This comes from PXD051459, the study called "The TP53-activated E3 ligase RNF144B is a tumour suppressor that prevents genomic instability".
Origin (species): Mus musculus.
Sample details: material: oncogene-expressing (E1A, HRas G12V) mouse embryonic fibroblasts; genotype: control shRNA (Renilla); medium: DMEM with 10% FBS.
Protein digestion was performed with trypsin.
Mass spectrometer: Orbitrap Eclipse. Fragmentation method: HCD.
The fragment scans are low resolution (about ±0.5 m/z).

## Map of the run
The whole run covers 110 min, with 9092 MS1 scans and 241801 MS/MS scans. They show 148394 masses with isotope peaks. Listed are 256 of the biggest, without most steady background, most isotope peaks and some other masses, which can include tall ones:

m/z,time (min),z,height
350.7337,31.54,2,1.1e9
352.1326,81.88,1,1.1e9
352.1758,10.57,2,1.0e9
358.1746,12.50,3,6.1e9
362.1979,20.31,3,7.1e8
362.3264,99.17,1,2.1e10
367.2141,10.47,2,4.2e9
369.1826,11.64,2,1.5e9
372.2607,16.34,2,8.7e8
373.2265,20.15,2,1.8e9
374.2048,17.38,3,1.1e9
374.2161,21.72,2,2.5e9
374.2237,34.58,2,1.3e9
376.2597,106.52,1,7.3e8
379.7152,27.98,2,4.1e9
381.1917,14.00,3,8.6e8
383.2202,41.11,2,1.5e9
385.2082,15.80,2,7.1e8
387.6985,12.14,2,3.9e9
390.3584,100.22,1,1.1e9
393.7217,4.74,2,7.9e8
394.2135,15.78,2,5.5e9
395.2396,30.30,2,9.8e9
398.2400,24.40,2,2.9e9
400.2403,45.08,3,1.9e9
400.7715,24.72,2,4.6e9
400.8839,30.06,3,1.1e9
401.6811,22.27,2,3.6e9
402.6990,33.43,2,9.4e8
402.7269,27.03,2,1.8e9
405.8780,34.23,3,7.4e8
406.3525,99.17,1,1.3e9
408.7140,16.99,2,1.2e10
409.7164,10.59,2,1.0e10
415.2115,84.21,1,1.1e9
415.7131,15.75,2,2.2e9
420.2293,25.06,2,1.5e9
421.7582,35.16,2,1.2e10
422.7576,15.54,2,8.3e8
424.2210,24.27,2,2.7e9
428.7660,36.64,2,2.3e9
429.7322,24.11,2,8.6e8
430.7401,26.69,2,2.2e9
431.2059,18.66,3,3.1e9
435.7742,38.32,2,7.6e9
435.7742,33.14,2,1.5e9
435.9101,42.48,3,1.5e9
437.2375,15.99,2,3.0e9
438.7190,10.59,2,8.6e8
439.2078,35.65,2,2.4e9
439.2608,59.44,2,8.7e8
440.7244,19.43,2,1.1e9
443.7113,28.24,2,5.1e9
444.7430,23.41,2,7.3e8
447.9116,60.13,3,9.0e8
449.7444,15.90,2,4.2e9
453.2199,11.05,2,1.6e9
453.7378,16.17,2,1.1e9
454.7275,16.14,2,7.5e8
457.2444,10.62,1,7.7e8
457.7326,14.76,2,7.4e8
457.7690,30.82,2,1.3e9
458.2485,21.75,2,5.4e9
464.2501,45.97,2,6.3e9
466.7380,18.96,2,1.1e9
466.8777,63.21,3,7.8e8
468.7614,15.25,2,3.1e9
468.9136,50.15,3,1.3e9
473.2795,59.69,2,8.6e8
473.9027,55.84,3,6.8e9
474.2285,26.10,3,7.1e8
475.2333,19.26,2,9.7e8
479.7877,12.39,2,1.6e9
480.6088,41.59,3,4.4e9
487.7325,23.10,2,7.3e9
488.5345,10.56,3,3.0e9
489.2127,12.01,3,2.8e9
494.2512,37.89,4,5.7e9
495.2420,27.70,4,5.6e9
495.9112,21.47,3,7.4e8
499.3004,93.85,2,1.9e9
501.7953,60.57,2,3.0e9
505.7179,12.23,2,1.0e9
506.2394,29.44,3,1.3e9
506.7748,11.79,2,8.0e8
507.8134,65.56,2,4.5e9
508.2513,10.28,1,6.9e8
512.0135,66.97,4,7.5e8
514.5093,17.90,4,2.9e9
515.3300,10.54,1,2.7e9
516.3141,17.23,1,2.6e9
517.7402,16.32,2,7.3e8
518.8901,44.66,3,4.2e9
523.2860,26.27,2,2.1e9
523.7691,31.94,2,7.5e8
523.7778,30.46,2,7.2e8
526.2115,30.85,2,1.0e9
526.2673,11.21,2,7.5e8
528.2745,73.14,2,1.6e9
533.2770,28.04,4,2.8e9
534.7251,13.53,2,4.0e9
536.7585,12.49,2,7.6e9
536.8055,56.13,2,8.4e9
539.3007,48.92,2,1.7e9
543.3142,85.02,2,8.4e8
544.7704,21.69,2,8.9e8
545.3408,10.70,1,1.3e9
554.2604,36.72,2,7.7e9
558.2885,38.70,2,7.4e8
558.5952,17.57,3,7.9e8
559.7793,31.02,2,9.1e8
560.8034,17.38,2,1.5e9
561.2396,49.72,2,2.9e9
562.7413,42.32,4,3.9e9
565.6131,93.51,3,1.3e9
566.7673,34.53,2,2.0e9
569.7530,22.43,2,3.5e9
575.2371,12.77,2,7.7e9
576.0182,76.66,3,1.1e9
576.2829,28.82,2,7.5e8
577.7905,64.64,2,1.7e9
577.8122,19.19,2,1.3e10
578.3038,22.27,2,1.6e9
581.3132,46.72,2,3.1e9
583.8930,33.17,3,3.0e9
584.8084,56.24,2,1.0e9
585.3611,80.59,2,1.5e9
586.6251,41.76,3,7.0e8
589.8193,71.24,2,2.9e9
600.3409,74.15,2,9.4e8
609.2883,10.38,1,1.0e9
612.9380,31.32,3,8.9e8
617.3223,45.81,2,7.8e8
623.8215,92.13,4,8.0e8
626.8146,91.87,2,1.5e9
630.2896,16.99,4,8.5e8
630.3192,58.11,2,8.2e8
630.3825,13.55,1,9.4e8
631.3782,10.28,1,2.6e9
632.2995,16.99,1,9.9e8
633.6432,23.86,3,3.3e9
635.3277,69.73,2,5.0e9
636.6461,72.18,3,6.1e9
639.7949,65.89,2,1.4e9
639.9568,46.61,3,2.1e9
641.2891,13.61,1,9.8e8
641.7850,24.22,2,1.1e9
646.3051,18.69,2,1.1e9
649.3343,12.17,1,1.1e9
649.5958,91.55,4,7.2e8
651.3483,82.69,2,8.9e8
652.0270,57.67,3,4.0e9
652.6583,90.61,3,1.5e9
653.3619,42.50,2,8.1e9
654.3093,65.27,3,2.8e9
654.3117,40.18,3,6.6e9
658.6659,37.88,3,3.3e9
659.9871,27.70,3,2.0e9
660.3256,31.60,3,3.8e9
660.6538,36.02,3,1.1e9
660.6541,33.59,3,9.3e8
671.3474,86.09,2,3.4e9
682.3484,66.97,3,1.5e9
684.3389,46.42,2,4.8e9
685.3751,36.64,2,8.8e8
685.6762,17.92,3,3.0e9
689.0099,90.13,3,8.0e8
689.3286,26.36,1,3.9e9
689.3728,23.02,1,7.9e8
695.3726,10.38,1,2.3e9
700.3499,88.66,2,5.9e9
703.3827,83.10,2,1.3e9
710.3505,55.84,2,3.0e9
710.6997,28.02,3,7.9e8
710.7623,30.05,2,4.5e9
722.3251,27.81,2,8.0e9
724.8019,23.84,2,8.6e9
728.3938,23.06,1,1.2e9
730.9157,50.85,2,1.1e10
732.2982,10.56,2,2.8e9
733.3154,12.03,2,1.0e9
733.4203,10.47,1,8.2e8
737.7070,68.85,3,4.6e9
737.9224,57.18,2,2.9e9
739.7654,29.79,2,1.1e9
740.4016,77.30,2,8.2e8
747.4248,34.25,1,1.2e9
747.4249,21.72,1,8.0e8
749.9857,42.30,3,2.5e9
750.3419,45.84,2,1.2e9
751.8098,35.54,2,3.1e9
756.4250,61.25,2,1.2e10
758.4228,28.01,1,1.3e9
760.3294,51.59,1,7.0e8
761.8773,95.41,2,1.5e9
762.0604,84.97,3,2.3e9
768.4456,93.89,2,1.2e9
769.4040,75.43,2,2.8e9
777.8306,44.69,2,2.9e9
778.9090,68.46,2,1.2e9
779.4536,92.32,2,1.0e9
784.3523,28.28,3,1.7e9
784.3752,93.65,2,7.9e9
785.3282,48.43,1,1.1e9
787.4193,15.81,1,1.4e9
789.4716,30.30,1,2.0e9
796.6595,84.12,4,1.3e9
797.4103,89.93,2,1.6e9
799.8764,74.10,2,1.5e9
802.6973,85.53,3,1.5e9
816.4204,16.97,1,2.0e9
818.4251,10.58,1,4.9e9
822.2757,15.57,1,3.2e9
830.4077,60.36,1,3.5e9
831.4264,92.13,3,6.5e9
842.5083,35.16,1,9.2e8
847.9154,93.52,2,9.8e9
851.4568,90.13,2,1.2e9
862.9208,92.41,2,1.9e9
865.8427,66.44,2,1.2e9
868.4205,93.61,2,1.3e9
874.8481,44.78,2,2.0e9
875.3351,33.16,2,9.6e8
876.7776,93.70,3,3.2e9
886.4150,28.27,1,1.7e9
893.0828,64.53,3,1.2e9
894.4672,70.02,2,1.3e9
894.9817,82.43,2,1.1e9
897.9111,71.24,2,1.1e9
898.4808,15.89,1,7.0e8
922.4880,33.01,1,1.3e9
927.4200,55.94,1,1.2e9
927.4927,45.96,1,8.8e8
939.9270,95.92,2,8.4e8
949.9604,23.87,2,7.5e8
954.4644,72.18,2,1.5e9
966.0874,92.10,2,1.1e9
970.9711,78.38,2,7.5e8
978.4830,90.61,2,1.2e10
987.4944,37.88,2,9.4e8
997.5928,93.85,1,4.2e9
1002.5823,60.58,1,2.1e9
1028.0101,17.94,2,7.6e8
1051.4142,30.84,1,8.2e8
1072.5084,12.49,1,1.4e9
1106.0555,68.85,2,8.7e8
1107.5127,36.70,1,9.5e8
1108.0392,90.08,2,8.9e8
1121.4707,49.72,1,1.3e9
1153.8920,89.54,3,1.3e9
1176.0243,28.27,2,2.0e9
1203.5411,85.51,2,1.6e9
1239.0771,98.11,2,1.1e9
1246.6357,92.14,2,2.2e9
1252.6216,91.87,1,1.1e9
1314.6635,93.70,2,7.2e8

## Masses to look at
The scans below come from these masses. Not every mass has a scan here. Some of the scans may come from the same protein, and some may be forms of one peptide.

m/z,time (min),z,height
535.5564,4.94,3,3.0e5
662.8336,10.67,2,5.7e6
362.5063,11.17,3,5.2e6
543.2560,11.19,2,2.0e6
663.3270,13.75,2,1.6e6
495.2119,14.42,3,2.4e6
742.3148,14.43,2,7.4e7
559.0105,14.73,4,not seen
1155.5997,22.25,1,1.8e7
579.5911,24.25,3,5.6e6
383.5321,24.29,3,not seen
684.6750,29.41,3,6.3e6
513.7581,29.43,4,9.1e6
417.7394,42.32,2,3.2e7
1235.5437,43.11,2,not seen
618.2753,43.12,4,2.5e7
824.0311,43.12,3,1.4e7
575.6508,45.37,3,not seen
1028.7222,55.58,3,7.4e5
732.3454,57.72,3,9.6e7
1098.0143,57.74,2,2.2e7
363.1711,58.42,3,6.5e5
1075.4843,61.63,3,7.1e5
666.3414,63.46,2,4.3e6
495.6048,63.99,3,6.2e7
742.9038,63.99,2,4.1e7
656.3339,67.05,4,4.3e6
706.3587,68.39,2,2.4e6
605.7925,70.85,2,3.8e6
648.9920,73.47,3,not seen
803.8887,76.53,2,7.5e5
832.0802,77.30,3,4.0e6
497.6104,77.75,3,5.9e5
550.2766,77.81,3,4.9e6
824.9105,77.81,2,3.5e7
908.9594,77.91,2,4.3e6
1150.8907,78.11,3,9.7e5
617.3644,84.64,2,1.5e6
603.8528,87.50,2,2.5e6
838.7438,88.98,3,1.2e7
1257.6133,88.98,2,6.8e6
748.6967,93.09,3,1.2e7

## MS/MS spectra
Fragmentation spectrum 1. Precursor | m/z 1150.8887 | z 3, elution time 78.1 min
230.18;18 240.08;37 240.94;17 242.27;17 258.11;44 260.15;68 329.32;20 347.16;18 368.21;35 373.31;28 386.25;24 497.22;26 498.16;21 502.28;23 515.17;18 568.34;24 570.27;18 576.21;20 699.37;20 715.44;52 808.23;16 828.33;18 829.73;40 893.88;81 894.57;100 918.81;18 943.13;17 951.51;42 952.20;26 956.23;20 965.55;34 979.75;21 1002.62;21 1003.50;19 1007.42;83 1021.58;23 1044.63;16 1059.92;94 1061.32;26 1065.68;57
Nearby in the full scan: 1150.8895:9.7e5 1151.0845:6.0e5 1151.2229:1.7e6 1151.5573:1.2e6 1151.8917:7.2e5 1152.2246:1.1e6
Matches:
1) EQQEAIEHIDEVQN[+0.9840]EIDRLNEQASEEILK: 65%
2) EQQEAIEHIDEVQNEIDRLN[+0.9840]EQASEEILK: 15%
Peak labels under the best match: 230.18 a2, 240.08 b2-18, 242.27 y2-18, 258.11 b2, 260.15 y2, 368.21 b3-18, 373.31 y3, 386.25 b3, 497.22 b4-18, 502.28 y4, 515.17 b4, 568.34 b5-18, 699.37 b6, 715.44 y12(2+), 828.33 b7, 829.73 y14(2+) or y21(3+), 893.88 y15(2+), 951.51 y16(2+), 965.55 b8, 979.75 y25(3+), 1002.62 b17-18(2+)

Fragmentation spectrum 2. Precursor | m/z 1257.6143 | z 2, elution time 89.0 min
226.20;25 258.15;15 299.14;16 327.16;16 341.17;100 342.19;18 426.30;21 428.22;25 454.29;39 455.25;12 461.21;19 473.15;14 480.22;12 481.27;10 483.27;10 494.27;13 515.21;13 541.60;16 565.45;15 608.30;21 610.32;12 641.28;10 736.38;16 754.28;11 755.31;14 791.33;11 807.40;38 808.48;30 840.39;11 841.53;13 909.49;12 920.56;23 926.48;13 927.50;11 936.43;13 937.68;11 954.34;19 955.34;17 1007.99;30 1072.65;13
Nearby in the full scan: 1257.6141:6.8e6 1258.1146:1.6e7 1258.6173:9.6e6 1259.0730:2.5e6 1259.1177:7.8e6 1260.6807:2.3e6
Matches:
1) YYSSPQDLPYPDPAIAQFSVQK: 90%
Peak labels: 258.15 y2-17, 299.14 a2, 327.16 b2, 461.21 y4, 473.15 a4, 608.30 y5, 736.38 y6, 807.40 y7, 920.56 y8, 926.48 a8, 936.43 b8-18, 954.34 b8, 1007.99 y18(2+)

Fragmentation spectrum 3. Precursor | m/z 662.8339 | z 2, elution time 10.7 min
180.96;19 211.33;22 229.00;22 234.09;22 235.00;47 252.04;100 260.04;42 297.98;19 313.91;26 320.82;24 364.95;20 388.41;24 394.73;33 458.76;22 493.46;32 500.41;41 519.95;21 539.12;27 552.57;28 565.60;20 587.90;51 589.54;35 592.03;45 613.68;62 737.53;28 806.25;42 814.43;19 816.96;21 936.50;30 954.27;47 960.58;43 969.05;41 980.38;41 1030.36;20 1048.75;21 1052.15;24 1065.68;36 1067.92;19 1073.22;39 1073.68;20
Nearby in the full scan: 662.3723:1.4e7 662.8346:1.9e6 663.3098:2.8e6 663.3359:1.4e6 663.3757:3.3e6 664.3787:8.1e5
Matches:
1) HNLQNNESQLK: 99%
Peak labels: 234.09 b2-18, 252.04 b2, 260.04 y2, 388.41 y3, 493.46 b4, 814.43 y7-18, 960.58 y8, 1065.68 b9, 1073.68 y9

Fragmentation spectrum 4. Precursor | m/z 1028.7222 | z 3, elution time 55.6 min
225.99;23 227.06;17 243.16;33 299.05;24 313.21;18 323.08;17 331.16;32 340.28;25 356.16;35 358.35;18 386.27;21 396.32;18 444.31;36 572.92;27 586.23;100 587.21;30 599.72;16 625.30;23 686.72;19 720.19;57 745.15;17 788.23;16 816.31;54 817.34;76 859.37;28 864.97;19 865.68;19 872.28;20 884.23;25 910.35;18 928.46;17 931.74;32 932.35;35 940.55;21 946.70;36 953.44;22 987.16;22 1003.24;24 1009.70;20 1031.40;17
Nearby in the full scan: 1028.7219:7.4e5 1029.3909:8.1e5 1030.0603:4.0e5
Matches:
1) ENSMEEPEEMDSQDAETTNTTEPMDHS: 90%
Peak labels: 243.16 y2, 313.21 b3-18, 331.16 b3, 358.35 y6(2+) or y3, 586.23 y5, 587.21 y5 iso1, 720.19 b6, 816.31 y7, 817.34 b7, 928.46 b8-18, 1031.40 y9

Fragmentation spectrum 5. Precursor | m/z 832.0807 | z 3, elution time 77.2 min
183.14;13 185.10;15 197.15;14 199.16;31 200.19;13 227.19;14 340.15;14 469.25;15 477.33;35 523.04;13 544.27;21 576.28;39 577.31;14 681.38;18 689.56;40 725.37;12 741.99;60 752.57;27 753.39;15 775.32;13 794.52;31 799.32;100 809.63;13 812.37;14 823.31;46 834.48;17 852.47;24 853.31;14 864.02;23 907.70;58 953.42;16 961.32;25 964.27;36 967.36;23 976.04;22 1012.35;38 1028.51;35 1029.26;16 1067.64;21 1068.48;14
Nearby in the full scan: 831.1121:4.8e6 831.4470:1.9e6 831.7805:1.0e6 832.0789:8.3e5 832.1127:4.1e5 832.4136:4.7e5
Matches:
1) VPLEELSEDPIVEHLGSSTEEGK: 90%
2) VLGC[+57.0215]NPGPMTLQGTNTYLVGTGSR as its M+1 isotope: 5%
Peak labels under the best match: 197.15 b2, 523.04 y10(2+), 681.38 b6, 741.99 y14(2+), 794.52 y8 or b14(2+), 799.32 y15(2+) or y22(3+), 864.02 y16(2+), 907.70 y17(2+) or y9, 964.27 y18(2+), 1012.35 b9, 1028.51 y19(2+)

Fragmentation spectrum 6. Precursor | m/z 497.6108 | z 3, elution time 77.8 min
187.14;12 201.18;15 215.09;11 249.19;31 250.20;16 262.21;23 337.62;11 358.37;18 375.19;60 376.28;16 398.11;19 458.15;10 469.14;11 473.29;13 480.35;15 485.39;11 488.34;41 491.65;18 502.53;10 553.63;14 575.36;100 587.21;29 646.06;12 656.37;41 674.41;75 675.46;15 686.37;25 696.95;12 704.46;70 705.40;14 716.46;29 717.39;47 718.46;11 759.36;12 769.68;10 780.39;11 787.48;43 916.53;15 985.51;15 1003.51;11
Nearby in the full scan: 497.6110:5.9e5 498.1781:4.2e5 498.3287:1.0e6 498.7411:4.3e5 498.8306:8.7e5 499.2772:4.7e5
Matches:
1) RSLTESLESILSR: 99%
Peak labels: 262.21 y2, 337.62 b6(2+), 375.19 y3, 376.28 y3 iso1, 488.34 y4, 491.65 parent-18(3+), 502.53 b9(2+), 575.36 y5, 587.21 b5, 656.37 b6-18, 674.41 b6, 675.46 b6 iso1, 704.46 y6, 705.40 y6 iso1, 787.48 b7, 916.53 b8, 985.51 b9-18, 1003.51 b9

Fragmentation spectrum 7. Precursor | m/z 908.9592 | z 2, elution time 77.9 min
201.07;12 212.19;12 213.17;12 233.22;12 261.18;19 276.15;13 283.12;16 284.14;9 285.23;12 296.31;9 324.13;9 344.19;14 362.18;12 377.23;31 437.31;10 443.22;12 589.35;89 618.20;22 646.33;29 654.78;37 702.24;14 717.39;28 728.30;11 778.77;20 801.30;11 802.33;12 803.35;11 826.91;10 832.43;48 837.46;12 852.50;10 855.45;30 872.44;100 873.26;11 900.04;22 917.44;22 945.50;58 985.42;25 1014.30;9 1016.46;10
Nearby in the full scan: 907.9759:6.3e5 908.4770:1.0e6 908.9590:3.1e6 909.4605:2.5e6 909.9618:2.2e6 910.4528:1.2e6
Matches:
1) [-17.0265]-QLAEM[+15.9949]QATLRSLEAEK: 45%
Peak labels: 276.15 y2, 589.35 y5, 832.43 y7, 872.44 b8, 873.26 b8 iso1, 900.04 parent-18(2+), 945.50 y8, 985.42 b9

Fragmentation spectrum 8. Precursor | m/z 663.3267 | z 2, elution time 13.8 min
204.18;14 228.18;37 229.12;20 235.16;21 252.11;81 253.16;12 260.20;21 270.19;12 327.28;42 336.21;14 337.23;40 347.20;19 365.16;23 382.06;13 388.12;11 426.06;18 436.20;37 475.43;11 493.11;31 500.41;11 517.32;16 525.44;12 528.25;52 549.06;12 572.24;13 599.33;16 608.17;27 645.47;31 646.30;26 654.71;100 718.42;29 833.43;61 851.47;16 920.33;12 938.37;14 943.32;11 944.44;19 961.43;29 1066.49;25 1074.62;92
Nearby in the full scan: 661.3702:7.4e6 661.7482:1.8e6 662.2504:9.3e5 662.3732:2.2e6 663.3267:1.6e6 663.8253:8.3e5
Against scan 3, this peptide measures about 0.99 Da heavier. Shared peaks include scan 3's b2, b4, y2 and y3.
Matches:
1) HNLQN[+0.9840]NESQLK: 98%
Peak labels: 235.16 b2-17, 252.11 b2, 260.20 y2, 337.23 a3, 347.20 b3-18, 365.16 b3, 388.12 y3, 475.43 y4, 493.11 b4, 608.17 b5, 654.71 parent-18(2+), 718.42 y6, 833.43 y7, 851.47 b7, 920.33 b8-18, 938.37 b8, 944.44 y8-17, 961.43 y8, 1066.49 b9, 1074.62 y9

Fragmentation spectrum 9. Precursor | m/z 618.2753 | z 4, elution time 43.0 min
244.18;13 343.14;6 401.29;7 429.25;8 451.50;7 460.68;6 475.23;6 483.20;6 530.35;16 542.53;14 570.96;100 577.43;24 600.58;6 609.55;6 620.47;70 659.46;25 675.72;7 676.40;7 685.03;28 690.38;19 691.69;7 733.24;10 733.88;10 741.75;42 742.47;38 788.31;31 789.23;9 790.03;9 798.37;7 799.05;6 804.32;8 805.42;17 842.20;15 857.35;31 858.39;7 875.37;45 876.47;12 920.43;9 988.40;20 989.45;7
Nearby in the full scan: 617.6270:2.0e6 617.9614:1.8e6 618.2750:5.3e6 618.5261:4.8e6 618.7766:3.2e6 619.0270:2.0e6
Matches:
1) REDEEESLNEVGYDDIGGC[+57.0215]RK: 99%
Peak labels: 401.29 b3, 460.68 y8(2+), 530.35 b4, 542.53 y9(2+), 570.96 y10(2+), 577.43 y5, 620.47 y11(2+), 685.03 y12(2+), 690.38 y6, 741.75 y13(2+), 788.31 b6, 789.23 b6 iso1, 798.37 y14(2+), 805.42 y7, 842.20 y15(2+), 857.35 b7-18, 875.37 b7, 876.47 b7 iso1, 920.43 y8, 988.40 b8, 989.45 b8 iso1

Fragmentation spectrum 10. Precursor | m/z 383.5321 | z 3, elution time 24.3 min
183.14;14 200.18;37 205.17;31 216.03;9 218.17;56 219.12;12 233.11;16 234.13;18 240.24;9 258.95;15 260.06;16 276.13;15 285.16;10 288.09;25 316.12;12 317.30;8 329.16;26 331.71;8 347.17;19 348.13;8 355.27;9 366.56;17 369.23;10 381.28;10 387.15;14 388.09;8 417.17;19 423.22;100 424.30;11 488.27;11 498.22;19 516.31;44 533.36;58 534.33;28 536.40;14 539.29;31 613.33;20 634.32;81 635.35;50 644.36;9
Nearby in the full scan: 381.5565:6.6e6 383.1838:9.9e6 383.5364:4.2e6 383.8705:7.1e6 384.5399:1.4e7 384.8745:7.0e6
Matches:
1) DAETTLTELR: 50%
2) M[+15.9949]QQEVVELR as its M+1 isotope: 20%
Peak labels under the best match: 288.09 y2 or a3, 366.56 b7(2+) or y6(2+), 417.17 y3 or b4

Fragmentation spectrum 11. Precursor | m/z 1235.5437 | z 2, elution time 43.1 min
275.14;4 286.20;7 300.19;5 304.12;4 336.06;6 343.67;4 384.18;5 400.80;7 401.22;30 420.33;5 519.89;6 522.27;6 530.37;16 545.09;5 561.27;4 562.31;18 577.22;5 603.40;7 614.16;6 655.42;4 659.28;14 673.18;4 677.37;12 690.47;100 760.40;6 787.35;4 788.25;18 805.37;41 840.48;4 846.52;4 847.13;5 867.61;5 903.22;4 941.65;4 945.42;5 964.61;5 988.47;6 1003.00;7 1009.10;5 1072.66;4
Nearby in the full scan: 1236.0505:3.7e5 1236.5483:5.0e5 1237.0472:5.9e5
Same neutral mass as scan 9, at another charge and at about the same time. The peaks in common include that scan's b3, b4, b6, b8, y5, y6 and y7.
Matches:
1) REDEEESLNEVGYDDIGGC[+57.0215]RK: 99%
Peak labels: 384.18 b3-17, 401.22 b3, 530.37 b4, 577.22 y5, 659.28 b5, 690.47 y6, 760.40 a6, 787.35 y7-18, 788.25 b6, 805.37 y7, 988.47 b8

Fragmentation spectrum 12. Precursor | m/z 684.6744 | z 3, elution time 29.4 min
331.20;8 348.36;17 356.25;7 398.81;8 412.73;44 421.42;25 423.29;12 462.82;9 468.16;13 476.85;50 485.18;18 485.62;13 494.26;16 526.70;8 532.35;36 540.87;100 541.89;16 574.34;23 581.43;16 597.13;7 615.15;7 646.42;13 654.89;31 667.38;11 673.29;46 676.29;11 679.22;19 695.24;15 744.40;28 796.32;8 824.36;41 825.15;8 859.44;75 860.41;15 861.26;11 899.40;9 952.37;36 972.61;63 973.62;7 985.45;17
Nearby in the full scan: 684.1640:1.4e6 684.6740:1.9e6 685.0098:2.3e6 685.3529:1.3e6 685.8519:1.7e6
Matches:
1) REHASNEQQLDAVNEAIK: 99%
Peak labels: 331.20 y3, 348.36 b6(2+), 398.81 b10(3+), 412.73 b7(2+), 423.29 b3, 476.85 b8(2+), 494.26 b4, 540.87 b9(2+), 574.34 y5, 597.13 b10(2+), 615.15 y11(2+), 654.89 b11(2+), 673.29 y6, 695.24 b6, 744.40 y7, 796.32 a7, 824.36 b7, 859.44 y8, 860.41 y8 iso1, 952.37 b8, 972.61 y9, 973.62 y9 iso1

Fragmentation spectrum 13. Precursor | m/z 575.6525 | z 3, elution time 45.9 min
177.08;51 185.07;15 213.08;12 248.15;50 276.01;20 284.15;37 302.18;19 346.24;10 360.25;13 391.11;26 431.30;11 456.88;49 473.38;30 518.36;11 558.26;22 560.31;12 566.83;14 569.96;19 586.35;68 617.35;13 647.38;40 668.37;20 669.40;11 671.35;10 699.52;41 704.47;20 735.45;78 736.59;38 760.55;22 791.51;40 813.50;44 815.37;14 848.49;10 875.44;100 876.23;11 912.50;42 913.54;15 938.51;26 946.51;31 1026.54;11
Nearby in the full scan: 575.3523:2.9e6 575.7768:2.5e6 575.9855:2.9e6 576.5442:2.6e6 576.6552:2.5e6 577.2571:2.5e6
Matches:
1) RSTGALLNPFSVHTPK: 90%
Peak labels: 456.88 y8(2+), 473.38 b5, 569.96 parent-18(3+), 586.35 b6, 668.37 y6, 669.40 y6 iso1, 699.52 b7, 813.50 b8, 815.37 y7, 912.50 y8, 913.54 y8 iso1, 1026.54 y9

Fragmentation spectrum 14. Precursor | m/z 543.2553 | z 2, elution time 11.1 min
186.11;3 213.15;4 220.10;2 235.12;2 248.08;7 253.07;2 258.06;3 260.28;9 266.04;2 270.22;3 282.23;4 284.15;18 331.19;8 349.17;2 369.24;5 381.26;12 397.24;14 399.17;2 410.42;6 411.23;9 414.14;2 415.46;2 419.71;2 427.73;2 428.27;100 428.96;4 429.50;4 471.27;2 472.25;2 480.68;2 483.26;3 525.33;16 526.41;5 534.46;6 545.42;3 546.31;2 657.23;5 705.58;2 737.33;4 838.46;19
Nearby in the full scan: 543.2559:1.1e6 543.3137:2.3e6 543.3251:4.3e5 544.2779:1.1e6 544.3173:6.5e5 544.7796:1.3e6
Matches:
1) SC[+57.0215]TGALDPHK: 90%
Peak labels: 220.10 a2, 248.08 b2, 284.15 y2, 331.19 b3-18, 349.17 b3, 369.24 y7(2+), 381.26 y3, 534.46 parent-18(2+), 737.33 y7, 838.46 y8

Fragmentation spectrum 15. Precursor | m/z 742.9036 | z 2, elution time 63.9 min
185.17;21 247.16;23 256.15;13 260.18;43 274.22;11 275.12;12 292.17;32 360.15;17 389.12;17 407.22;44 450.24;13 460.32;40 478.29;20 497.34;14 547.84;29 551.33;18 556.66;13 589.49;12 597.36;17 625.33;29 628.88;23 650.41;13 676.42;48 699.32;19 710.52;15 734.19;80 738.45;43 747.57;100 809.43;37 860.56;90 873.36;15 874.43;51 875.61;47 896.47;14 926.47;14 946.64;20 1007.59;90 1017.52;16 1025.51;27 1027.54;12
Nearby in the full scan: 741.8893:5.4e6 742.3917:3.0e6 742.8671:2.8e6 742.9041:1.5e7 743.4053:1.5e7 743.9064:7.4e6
Matches:
1) KYDAFLASESLIK: 99%
Peak labels: 260.18 y2, 274.22 b2-18, 275.12 b2-17, 292.17 b2, 389.12 b3-18, 407.22 b3, 450.24 a4, 460.32 y4, 478.29 b4, 589.49 y5, 597.36 a5 or y11(2+), 625.33 b5, 676.42 y6, 734.19 parent-18(2+), 738.45 b6, 747.57 y7, 809.43 b7, 860.56 y8, 896.47 b8, 1007.59 y9, 1025.51 b9

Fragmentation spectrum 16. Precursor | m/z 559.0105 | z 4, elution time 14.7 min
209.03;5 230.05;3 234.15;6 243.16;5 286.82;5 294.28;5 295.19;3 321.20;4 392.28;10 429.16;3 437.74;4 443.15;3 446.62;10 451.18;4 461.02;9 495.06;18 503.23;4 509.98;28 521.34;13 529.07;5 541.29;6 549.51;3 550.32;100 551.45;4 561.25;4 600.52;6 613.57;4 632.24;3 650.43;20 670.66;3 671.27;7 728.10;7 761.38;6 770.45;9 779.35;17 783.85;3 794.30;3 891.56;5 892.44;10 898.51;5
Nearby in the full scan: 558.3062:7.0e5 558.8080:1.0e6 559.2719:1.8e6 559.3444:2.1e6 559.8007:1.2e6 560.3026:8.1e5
Matches:
1) ADRDAAAVKPTEN[+0.9840]NEEESASK: 50%
2) ADRDAAAVKPTENN[+0.9840]EEESASK: 45%
Peak labels under the best match: 234.15 y2, 392.28 y4, 503.23 y5-18, 521.34 y5, 613.57 b12(2+), 632.24 y6-18, 650.43 y6, 671.27 b7, 728.10 b14(2+), 761.38 y7-18, 770.45 b8, 779.35 y7, 898.51 b9

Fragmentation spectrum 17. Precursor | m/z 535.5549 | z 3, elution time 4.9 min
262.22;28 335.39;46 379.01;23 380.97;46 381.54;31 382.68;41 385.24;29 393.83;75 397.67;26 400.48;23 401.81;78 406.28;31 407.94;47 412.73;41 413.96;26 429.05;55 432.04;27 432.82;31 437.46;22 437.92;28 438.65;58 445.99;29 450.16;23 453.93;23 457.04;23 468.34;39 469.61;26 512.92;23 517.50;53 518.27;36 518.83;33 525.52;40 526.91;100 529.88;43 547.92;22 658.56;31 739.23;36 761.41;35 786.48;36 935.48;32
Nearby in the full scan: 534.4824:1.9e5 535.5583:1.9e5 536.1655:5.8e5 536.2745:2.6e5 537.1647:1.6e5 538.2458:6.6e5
Matches:
1) KC[+57.0215]DHESSPGTDEDK: 90%
Peak labels: 262.22 y2, 379.01 b6(2+), 380.97 y7(2+), 468.34 y9(2+), 529.88 parent-18(3+), 739.23 y13(2+) or b6-18, 761.41 y7, 935.48 y9

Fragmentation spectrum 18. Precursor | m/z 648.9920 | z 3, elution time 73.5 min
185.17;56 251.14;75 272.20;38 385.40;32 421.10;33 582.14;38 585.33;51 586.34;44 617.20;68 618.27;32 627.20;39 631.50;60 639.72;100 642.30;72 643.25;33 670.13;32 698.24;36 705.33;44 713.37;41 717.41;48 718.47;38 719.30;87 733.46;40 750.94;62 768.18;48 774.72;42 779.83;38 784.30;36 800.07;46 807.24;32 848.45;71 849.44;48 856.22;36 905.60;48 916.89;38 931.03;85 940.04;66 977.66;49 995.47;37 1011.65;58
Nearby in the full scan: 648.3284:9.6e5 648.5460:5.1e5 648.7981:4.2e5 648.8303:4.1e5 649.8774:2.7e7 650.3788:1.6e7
Matches:
1) M[+15.9949]AAAAASGAGGVAVAGAGGAGPAGR as its M+3 isotope: 65%
Peak labels: 585.33 y7, 642.30 y8, 643.25 y8 iso1, 713.37 y9, 856.22 b23(2+), 1011.65 y13

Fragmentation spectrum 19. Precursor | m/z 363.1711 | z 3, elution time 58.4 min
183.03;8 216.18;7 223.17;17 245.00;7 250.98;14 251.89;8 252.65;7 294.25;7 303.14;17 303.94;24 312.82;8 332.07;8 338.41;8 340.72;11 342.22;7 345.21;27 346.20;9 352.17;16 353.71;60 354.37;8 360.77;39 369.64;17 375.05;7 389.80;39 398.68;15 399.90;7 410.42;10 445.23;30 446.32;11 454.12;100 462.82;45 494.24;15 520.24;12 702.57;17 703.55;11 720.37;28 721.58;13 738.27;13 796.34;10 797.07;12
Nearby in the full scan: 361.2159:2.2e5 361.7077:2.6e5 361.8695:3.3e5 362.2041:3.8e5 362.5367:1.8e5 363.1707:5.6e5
Matches: not identified

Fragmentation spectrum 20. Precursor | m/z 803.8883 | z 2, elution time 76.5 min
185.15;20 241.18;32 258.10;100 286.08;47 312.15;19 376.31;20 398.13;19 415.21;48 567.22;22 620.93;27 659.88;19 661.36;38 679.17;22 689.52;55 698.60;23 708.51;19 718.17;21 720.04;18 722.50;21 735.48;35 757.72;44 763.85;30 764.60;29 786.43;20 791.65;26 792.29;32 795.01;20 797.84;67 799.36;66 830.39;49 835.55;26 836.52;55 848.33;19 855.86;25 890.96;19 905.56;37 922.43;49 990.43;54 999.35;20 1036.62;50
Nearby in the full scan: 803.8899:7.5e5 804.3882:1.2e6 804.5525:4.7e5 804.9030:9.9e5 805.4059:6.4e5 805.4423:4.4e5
Matches:
1) WVEVGNSGVFRPEM: 99%
Peak labels: 258.10 a2, 286.08 b2, 376.31 y3, 415.21 b3, 661.36 y12(2+), 679.17 y5, 795.01 parent-18(2+), 835.55 y7, 922.43 y8, 1036.62 y9

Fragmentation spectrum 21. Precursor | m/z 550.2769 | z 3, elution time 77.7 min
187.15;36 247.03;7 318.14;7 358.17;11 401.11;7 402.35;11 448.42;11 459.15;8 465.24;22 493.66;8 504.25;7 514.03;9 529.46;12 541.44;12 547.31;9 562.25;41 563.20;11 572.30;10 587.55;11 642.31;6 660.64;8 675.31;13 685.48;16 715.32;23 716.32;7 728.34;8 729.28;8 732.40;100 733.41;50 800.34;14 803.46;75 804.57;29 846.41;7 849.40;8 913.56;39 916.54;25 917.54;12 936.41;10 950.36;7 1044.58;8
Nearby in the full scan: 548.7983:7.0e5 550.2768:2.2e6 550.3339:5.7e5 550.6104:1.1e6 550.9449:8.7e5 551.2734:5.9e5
Matches:
1) SVMDATQIAGLNC[+57.0215]LR: 99%
Peak labels: 187.15 b2, 318.14 b3, 358.17 b7-18(2+), 402.35 y7(2+), 448.42 y3, 504.25 b5, 562.25 y4, 563.20 y4 iso1, 675.31 y5, 715.32 y6-17 or b7-18, 732.40 y6, 803.46 y7, 804.57 y7 iso1, 846.41 b8, 916.54 y8, 1044.58 y9

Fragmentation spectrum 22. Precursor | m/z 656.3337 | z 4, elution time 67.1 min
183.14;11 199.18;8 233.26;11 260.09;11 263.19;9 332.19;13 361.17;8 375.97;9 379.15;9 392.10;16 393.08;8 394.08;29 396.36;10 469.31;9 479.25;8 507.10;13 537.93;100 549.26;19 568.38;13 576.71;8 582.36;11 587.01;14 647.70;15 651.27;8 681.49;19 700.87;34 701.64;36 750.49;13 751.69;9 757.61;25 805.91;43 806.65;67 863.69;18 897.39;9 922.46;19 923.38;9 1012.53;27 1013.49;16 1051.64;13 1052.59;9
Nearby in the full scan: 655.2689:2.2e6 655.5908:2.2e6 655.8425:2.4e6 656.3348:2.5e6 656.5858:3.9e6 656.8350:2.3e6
Relative to scan 5, this peptide measures about 128.09 Da heavier. Shared peaks include that scan's b6 and b9. Shifted by that mass, divided by the ion's charge: that scan's y10(2+) to 587.01 (y11(2+) here), y14(2+) to 805.91 (y15(2+) here).
Matches:
1) VPLEELSEDPIVEHLGSSTEEGKK: 90%
Peak labels: 332.19 y3, 537.93 y15(3+), 568.38 b5, 587.01 y11(2+), 651.27 y12(2+), 681.49 b6, 700.87 y13(2+), 750.49 b7-18, 757.61 y14(2+), 805.91 y15(2+), 863.69 y16(2+), 897.39 b8, 922.46 y9, 923.38 y9 iso1, 1012.53 b9, 1013.49 b9 iso1

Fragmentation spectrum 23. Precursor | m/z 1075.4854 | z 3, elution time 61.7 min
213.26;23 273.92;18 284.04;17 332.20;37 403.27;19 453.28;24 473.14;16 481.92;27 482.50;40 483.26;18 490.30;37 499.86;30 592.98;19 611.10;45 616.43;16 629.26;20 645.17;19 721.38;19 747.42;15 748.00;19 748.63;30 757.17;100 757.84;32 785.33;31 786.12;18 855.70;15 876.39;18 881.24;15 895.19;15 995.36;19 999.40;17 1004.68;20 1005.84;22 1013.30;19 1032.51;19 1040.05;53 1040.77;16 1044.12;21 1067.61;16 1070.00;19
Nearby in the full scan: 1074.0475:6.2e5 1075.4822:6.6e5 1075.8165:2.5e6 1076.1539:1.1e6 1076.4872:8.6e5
Matches:
1) EETGTEPADSEPLELGGPGAGPEQEEQSAGQK: 90%
Peak labels: 332.20 y3, 403.27 y4, 490.30 y5, 629.26 b6-18, 747.42 y7, 757.17 y15(2+), 785.33 y16(2+), 876.39 y8, 999.40 b10-18, 1004.68 y9, 1040.05 y21(2+)

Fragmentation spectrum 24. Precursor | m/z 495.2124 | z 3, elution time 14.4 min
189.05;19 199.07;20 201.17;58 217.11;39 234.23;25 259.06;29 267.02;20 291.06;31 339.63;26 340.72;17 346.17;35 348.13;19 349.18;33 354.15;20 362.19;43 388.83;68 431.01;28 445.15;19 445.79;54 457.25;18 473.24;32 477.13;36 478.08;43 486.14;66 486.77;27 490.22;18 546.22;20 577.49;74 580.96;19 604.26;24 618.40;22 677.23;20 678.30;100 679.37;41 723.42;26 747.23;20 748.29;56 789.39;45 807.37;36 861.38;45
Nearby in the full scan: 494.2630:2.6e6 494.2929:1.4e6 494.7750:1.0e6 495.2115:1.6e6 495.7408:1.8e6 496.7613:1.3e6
Matches:
1) AESEEMETSQAGSK: 99%
Peak labels: 201.17 b2, 234.23 y2, 291.06 y3, 339.63 y7(2+), 362.19 y4, 445.15 b8-18(2+), 490.22 y5, 546.22 b5, 577.49 y6, 677.23 b6, 678.30 y7, 679.37 y7 iso1, 807.37 y8

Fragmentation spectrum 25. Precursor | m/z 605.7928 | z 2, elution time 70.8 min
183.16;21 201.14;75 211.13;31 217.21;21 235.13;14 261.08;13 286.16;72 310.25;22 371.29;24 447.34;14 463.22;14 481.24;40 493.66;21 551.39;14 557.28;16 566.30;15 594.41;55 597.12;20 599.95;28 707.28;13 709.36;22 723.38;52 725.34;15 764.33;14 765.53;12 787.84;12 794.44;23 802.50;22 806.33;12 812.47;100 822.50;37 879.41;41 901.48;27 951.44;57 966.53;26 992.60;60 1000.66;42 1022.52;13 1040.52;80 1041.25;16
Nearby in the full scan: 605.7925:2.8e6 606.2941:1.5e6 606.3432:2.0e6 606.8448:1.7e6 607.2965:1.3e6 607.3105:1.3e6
Matches:
1) AVDIPHMDIEA: 99%
Peak labels: 201.14 y2-18, 286.16 b3, 371.29 a4, 447.34 y4, 463.22 y8(2+), 597.12 parent-18(2+), 764.33 b7, 794.44 y7-18, 812.47 y7, 879.41 b8, 992.60 b9, 1022.52 y9-18, 1040.52 y9

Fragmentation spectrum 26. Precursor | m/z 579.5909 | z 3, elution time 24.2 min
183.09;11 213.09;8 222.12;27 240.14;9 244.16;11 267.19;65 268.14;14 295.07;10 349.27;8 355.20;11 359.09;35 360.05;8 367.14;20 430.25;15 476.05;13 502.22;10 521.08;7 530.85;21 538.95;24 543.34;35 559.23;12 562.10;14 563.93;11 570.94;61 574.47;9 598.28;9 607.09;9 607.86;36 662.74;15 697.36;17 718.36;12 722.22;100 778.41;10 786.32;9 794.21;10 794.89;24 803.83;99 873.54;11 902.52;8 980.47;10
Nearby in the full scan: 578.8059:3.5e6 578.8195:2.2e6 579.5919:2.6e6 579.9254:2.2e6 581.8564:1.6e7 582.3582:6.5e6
Matches:
1) MYTQHPEQYEAPDK: 99%
Peak labels: 244.16 y2-18, 267.19 a2, 295.07 b2, 359.09 y3, 360.05 y3 iso1, 430.25 y4, 538.95 y9(2+), 559.23 y5, 598.28 y10-18(2+), 607.09 y10(2+), 722.22 y6, 803.83 y13(2+)

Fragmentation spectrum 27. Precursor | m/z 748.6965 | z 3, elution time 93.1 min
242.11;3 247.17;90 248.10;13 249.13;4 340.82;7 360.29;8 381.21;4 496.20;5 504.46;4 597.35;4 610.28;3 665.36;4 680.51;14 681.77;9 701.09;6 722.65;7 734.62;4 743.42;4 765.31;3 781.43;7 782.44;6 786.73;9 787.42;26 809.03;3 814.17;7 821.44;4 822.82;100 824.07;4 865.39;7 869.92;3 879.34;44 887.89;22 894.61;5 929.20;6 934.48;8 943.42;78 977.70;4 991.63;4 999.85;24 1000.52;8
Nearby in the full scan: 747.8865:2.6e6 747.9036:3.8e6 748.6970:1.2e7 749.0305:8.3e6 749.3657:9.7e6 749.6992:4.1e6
Matches:
1) DQHDTFFLRDPAEALQLPM: 99%
Peak labels: 247.17 y2, 360.29 y3, 381.21 b3, 496.20 b4, 597.35 b5, 722.65 b12(2+), 786.73 b13(2+), 822.82 b14(2+), 879.34 b15(2+), 943.42 b16(2+), 999.85 b17(2+)

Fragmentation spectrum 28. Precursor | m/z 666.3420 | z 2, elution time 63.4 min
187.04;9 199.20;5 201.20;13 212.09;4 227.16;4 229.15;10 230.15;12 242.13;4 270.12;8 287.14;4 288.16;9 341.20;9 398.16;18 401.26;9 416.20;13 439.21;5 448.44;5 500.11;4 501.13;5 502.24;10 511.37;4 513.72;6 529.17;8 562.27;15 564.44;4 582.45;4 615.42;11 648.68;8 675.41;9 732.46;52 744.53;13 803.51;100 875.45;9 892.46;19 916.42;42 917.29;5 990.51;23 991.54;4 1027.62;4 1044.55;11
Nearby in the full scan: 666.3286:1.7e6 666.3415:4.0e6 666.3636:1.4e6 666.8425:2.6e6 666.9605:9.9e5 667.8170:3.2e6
Compared with scan 21, this peptide measures about 317.14 Da lighter. Shared peaks include scan 21's y3, y4, y5, y6, y7, y8 and y9. Shifted by that mass: scan 21's b5 to 187.04 (b2 here), b8 to 529.17 (b5 here).
Matches:
1) DATQIAGLNC[+57.0215]LR: 99%
Peak labels: 187.04 b2, 270.12 b3-18, 288.16 b3 or y2, 398.16 b4-18, 416.20 b4, 448.44 y3, 501.13 a5, 511.37 b5-18, 529.17 b5, 562.27 y4, 564.44 y10-18(2+), 675.41 y5, 732.46 y6, 803.51 y7, 916.42 y8, 917.29 y8 iso1, 1044.55 y9

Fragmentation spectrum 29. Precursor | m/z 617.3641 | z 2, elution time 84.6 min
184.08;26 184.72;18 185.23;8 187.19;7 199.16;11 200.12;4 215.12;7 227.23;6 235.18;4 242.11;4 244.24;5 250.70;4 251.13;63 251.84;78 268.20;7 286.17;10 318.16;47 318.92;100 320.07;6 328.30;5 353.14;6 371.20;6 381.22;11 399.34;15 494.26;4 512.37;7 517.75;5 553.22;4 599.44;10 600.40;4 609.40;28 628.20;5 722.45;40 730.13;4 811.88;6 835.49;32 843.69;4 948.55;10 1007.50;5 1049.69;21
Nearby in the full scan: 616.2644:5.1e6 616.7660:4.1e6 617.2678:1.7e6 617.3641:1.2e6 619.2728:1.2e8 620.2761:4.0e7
Matches:
1) AITLIIGTFER: 99%
Peak labels: 268.20 b3-18, 286.17 b3, 381.22 b4-18, 399.34 b4, 494.26 b5-18, 512.37 b5, 609.40 y5, 722.45 y6, 835.49 y7, 948.55 y8, 1049.69 y9

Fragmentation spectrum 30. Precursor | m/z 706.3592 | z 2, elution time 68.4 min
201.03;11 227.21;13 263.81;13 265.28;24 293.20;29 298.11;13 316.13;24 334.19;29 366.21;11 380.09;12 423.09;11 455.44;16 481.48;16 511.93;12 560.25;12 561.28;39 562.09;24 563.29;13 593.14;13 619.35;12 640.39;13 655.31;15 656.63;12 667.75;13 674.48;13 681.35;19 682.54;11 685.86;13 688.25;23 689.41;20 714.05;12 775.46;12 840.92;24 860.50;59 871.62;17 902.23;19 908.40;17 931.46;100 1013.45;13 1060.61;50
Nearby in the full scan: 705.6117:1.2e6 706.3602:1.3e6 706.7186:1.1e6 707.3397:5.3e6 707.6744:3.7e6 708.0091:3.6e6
Matches:
1) TSYEAGELPFAVK: 90%
Peak labels: 334.19 b3-18, 561.28 y5, 674.48 y6, 860.50 y8, 931.46 y9, 1060.61 y10

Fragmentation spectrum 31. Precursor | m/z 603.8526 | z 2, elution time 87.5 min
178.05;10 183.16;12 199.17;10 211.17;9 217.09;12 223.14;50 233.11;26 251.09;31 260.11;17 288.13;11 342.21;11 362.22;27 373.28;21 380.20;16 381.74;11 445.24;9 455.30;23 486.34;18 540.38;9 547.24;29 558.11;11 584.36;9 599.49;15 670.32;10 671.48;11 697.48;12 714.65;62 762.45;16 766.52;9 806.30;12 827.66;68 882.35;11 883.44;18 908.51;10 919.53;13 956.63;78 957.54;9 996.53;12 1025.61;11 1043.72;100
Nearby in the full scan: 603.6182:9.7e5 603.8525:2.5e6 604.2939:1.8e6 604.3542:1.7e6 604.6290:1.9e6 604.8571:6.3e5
Matches:
1) YSEIDIILLK: 99%
Peak labels: 223.14 a2, 233.11 b2-18, 251.09 b2, 260.11 y2, 362.22 b3-18, 373.28 y3, 380.20 b3, 486.34 y4, 599.49 y5, 697.48 y6-17, 714.65 y6, 827.66 y7, 919.53 a8, 956.63 y8, 957.54 y8 iso1, 1025.61 y9-18, 1043.72 y9

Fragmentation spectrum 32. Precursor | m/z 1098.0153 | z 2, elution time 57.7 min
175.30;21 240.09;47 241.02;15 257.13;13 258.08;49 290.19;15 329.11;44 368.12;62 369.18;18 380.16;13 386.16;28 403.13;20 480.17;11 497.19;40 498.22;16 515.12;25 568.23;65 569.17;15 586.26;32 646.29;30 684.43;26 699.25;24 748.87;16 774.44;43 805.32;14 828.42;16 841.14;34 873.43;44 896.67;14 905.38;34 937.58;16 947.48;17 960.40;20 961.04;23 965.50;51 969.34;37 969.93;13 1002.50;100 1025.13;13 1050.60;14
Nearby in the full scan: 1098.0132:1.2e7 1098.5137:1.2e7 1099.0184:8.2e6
Matches:
1) EQQEAIEHIDEVQNEIDR: 99%
Peak labels: 175.30 y1, 240.09 b2-18, 258.08 b2, 290.19 y2, 368.12 b3-18, 386.16 b3, 403.13 y3, 497.19 b4-18, 515.12 b4, 568.23 b5-18, 586.26 b5, 646.29 y5, 684.43 y11(2+), 699.25 b6, 748.87 y12(2+), 774.44 y6, 805.32 y13(2+), 828.42 b7, 841.14 y14(2+), 873.43 y7, 905.38 y15(2+), 947.48 b8-18, 965.50 b8, 969.34 y16(2+), 1002.50 y8

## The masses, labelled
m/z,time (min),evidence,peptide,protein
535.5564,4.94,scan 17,KC[+57.0215]DHESSPGTDEDK,Ppig
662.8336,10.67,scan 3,HNLQNNESQLK,Smc2
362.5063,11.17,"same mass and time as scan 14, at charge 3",SC[+57.0215]TGALDPHK,Trmt6
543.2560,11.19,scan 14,SC[+57.0215]TGALDPHK,Trmt6
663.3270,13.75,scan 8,HNLQN[+0.9840]NESQLK,Smc2
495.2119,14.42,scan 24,AESEEMETSQAGSK,Hspa4
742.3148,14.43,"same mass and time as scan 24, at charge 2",AESEEMETSQAGSK,Hspa4
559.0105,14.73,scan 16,ADRDAAAVKPTEN[+0.9840]NEEESASK (site uncertain),Eif5b
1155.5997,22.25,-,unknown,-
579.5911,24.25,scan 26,MYTQHPEQYEAPDK,Tnpo2
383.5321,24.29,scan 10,DAETTLTELR (uncertain),"Krt18 (or a close relative), if the peptide is right"
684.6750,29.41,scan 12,REHASNEQQLDAVNEAIK,Smc2
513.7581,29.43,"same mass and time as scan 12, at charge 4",REHASNEQQLDAVNEAIK,Smc2
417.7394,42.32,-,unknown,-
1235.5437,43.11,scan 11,REDEEESLNEVGYDDIGGC[+57.0215]RK,Vcp
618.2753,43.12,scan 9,REDEEESLNEVGYDDIGGC[+57.0215]RK,Vcp
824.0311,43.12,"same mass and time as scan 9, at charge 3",REDEEESLNEVGYDDIGGC[+57.0215]RK,Vcp
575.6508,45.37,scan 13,RSTGALLNPFSVHTPK,Pola1
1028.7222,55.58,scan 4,ENSMEEPEEMDSQDAETTNTTEPMDHS,Vcpip1
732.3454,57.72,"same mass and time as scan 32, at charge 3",EQQEAIEHIDEVQNEIDR,Set
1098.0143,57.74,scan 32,EQQEAIEHIDEVQNEIDR,Set
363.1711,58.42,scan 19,unknown,-
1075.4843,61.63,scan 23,EETGTEPADSEPLELGGPGAGPEQEEQSAGQK,Hyou1
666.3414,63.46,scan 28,DATQIAGLNC[+57.0215]LR,Hspa4
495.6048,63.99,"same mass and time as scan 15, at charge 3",KYDAFLASESLIK,Rpl10a
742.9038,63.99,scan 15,KYDAFLASESLIK,Rpl10a
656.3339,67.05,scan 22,VPLEELSEDPIVEHLGSSTEEGKK,Mettl1
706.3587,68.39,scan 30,TSYEAGELPFAVK,Ston1
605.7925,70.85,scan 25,AVDIPHMDIEA,Rpl10a
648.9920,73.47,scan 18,M[+15.9949]AAAAASGAGGVAVAGAGGAGPAGR as its M+3 isotope (uncertain),"Sik3, if the peptide is right"
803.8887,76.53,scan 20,WVEVGNSGVFRPEM,Farsa
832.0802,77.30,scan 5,VPLEELSEDPIVEHLGSSTEEGK,Mettl1
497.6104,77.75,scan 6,RSLTESLESILSR,Tbc1d1
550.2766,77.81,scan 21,SVMDATQIAGLNC[+57.0215]LR,Hspa4
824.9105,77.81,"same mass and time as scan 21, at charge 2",SVMDATQIAGLNC[+57.0215]LR,Hspa4
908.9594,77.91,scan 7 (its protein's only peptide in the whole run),[-17.0265]-QLAEM[+15.9949]QATLRSLEAEK (only a guess),"Cep83, if the peptide is right (rests on one peptide)"
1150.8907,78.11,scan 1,EQQEAIEHIDEVQN[+0.9840]EIDRLNEQASEEILK (uncertain),"Set, if the peptide is right"
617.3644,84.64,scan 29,AITLIIGTFER,Vps35
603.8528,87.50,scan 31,YSEIDIILLK,Tnpo2
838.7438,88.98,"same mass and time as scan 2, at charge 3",YYSSPQDLPYPDPAIAQFSVQK,Hspa4
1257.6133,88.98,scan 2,YYSSPQDLPYPDPAIAQFSVQK,Hspa4
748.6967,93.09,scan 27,DQHDTFFLRDPAEALQLPM,Farsa

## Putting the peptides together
- Scans 2, 21, 24 and 28: 4 peptides of Heat shock 70 kDa protein 4 (Hspa4, Q61316). These scans cover residues 155-169, 445-466 and 546-559 of its 841 residues.
- Scans 3, 8 and 12: 2 peptides of Structural maintenance of chromosomes protein 2 (Smc2, Q8CG48). These scans cover residues 831-848 and 899-909 of its 1191 residues.
- Scans 5 and 22: 2 peptides of tRNA (guanine-N(7)-)-methyltransferase (Mettl1, Q9Z120). These scans cover residues 214-237 of its 268 residues.
- Scans 15 and 25: 2 peptides of Large ribosomal subunit protein uL1 (Rpl10a, P53026). These scans cover residues 79-89 and 106-118 of its 217 residues.
- Scans 20 and 27: 2 peptides of Phenylalanine--tRNA ligase alpha subunit (Farsa, Q8C0C7). These scans cover residues 272-290 and 429-442 of its 508 residues.
- Scans 26 and 31: 2 peptides of Transportin-2 (Tnpo2, Q99LG2). These scans cover residues 308-317 and 622-635 of its 887 residues.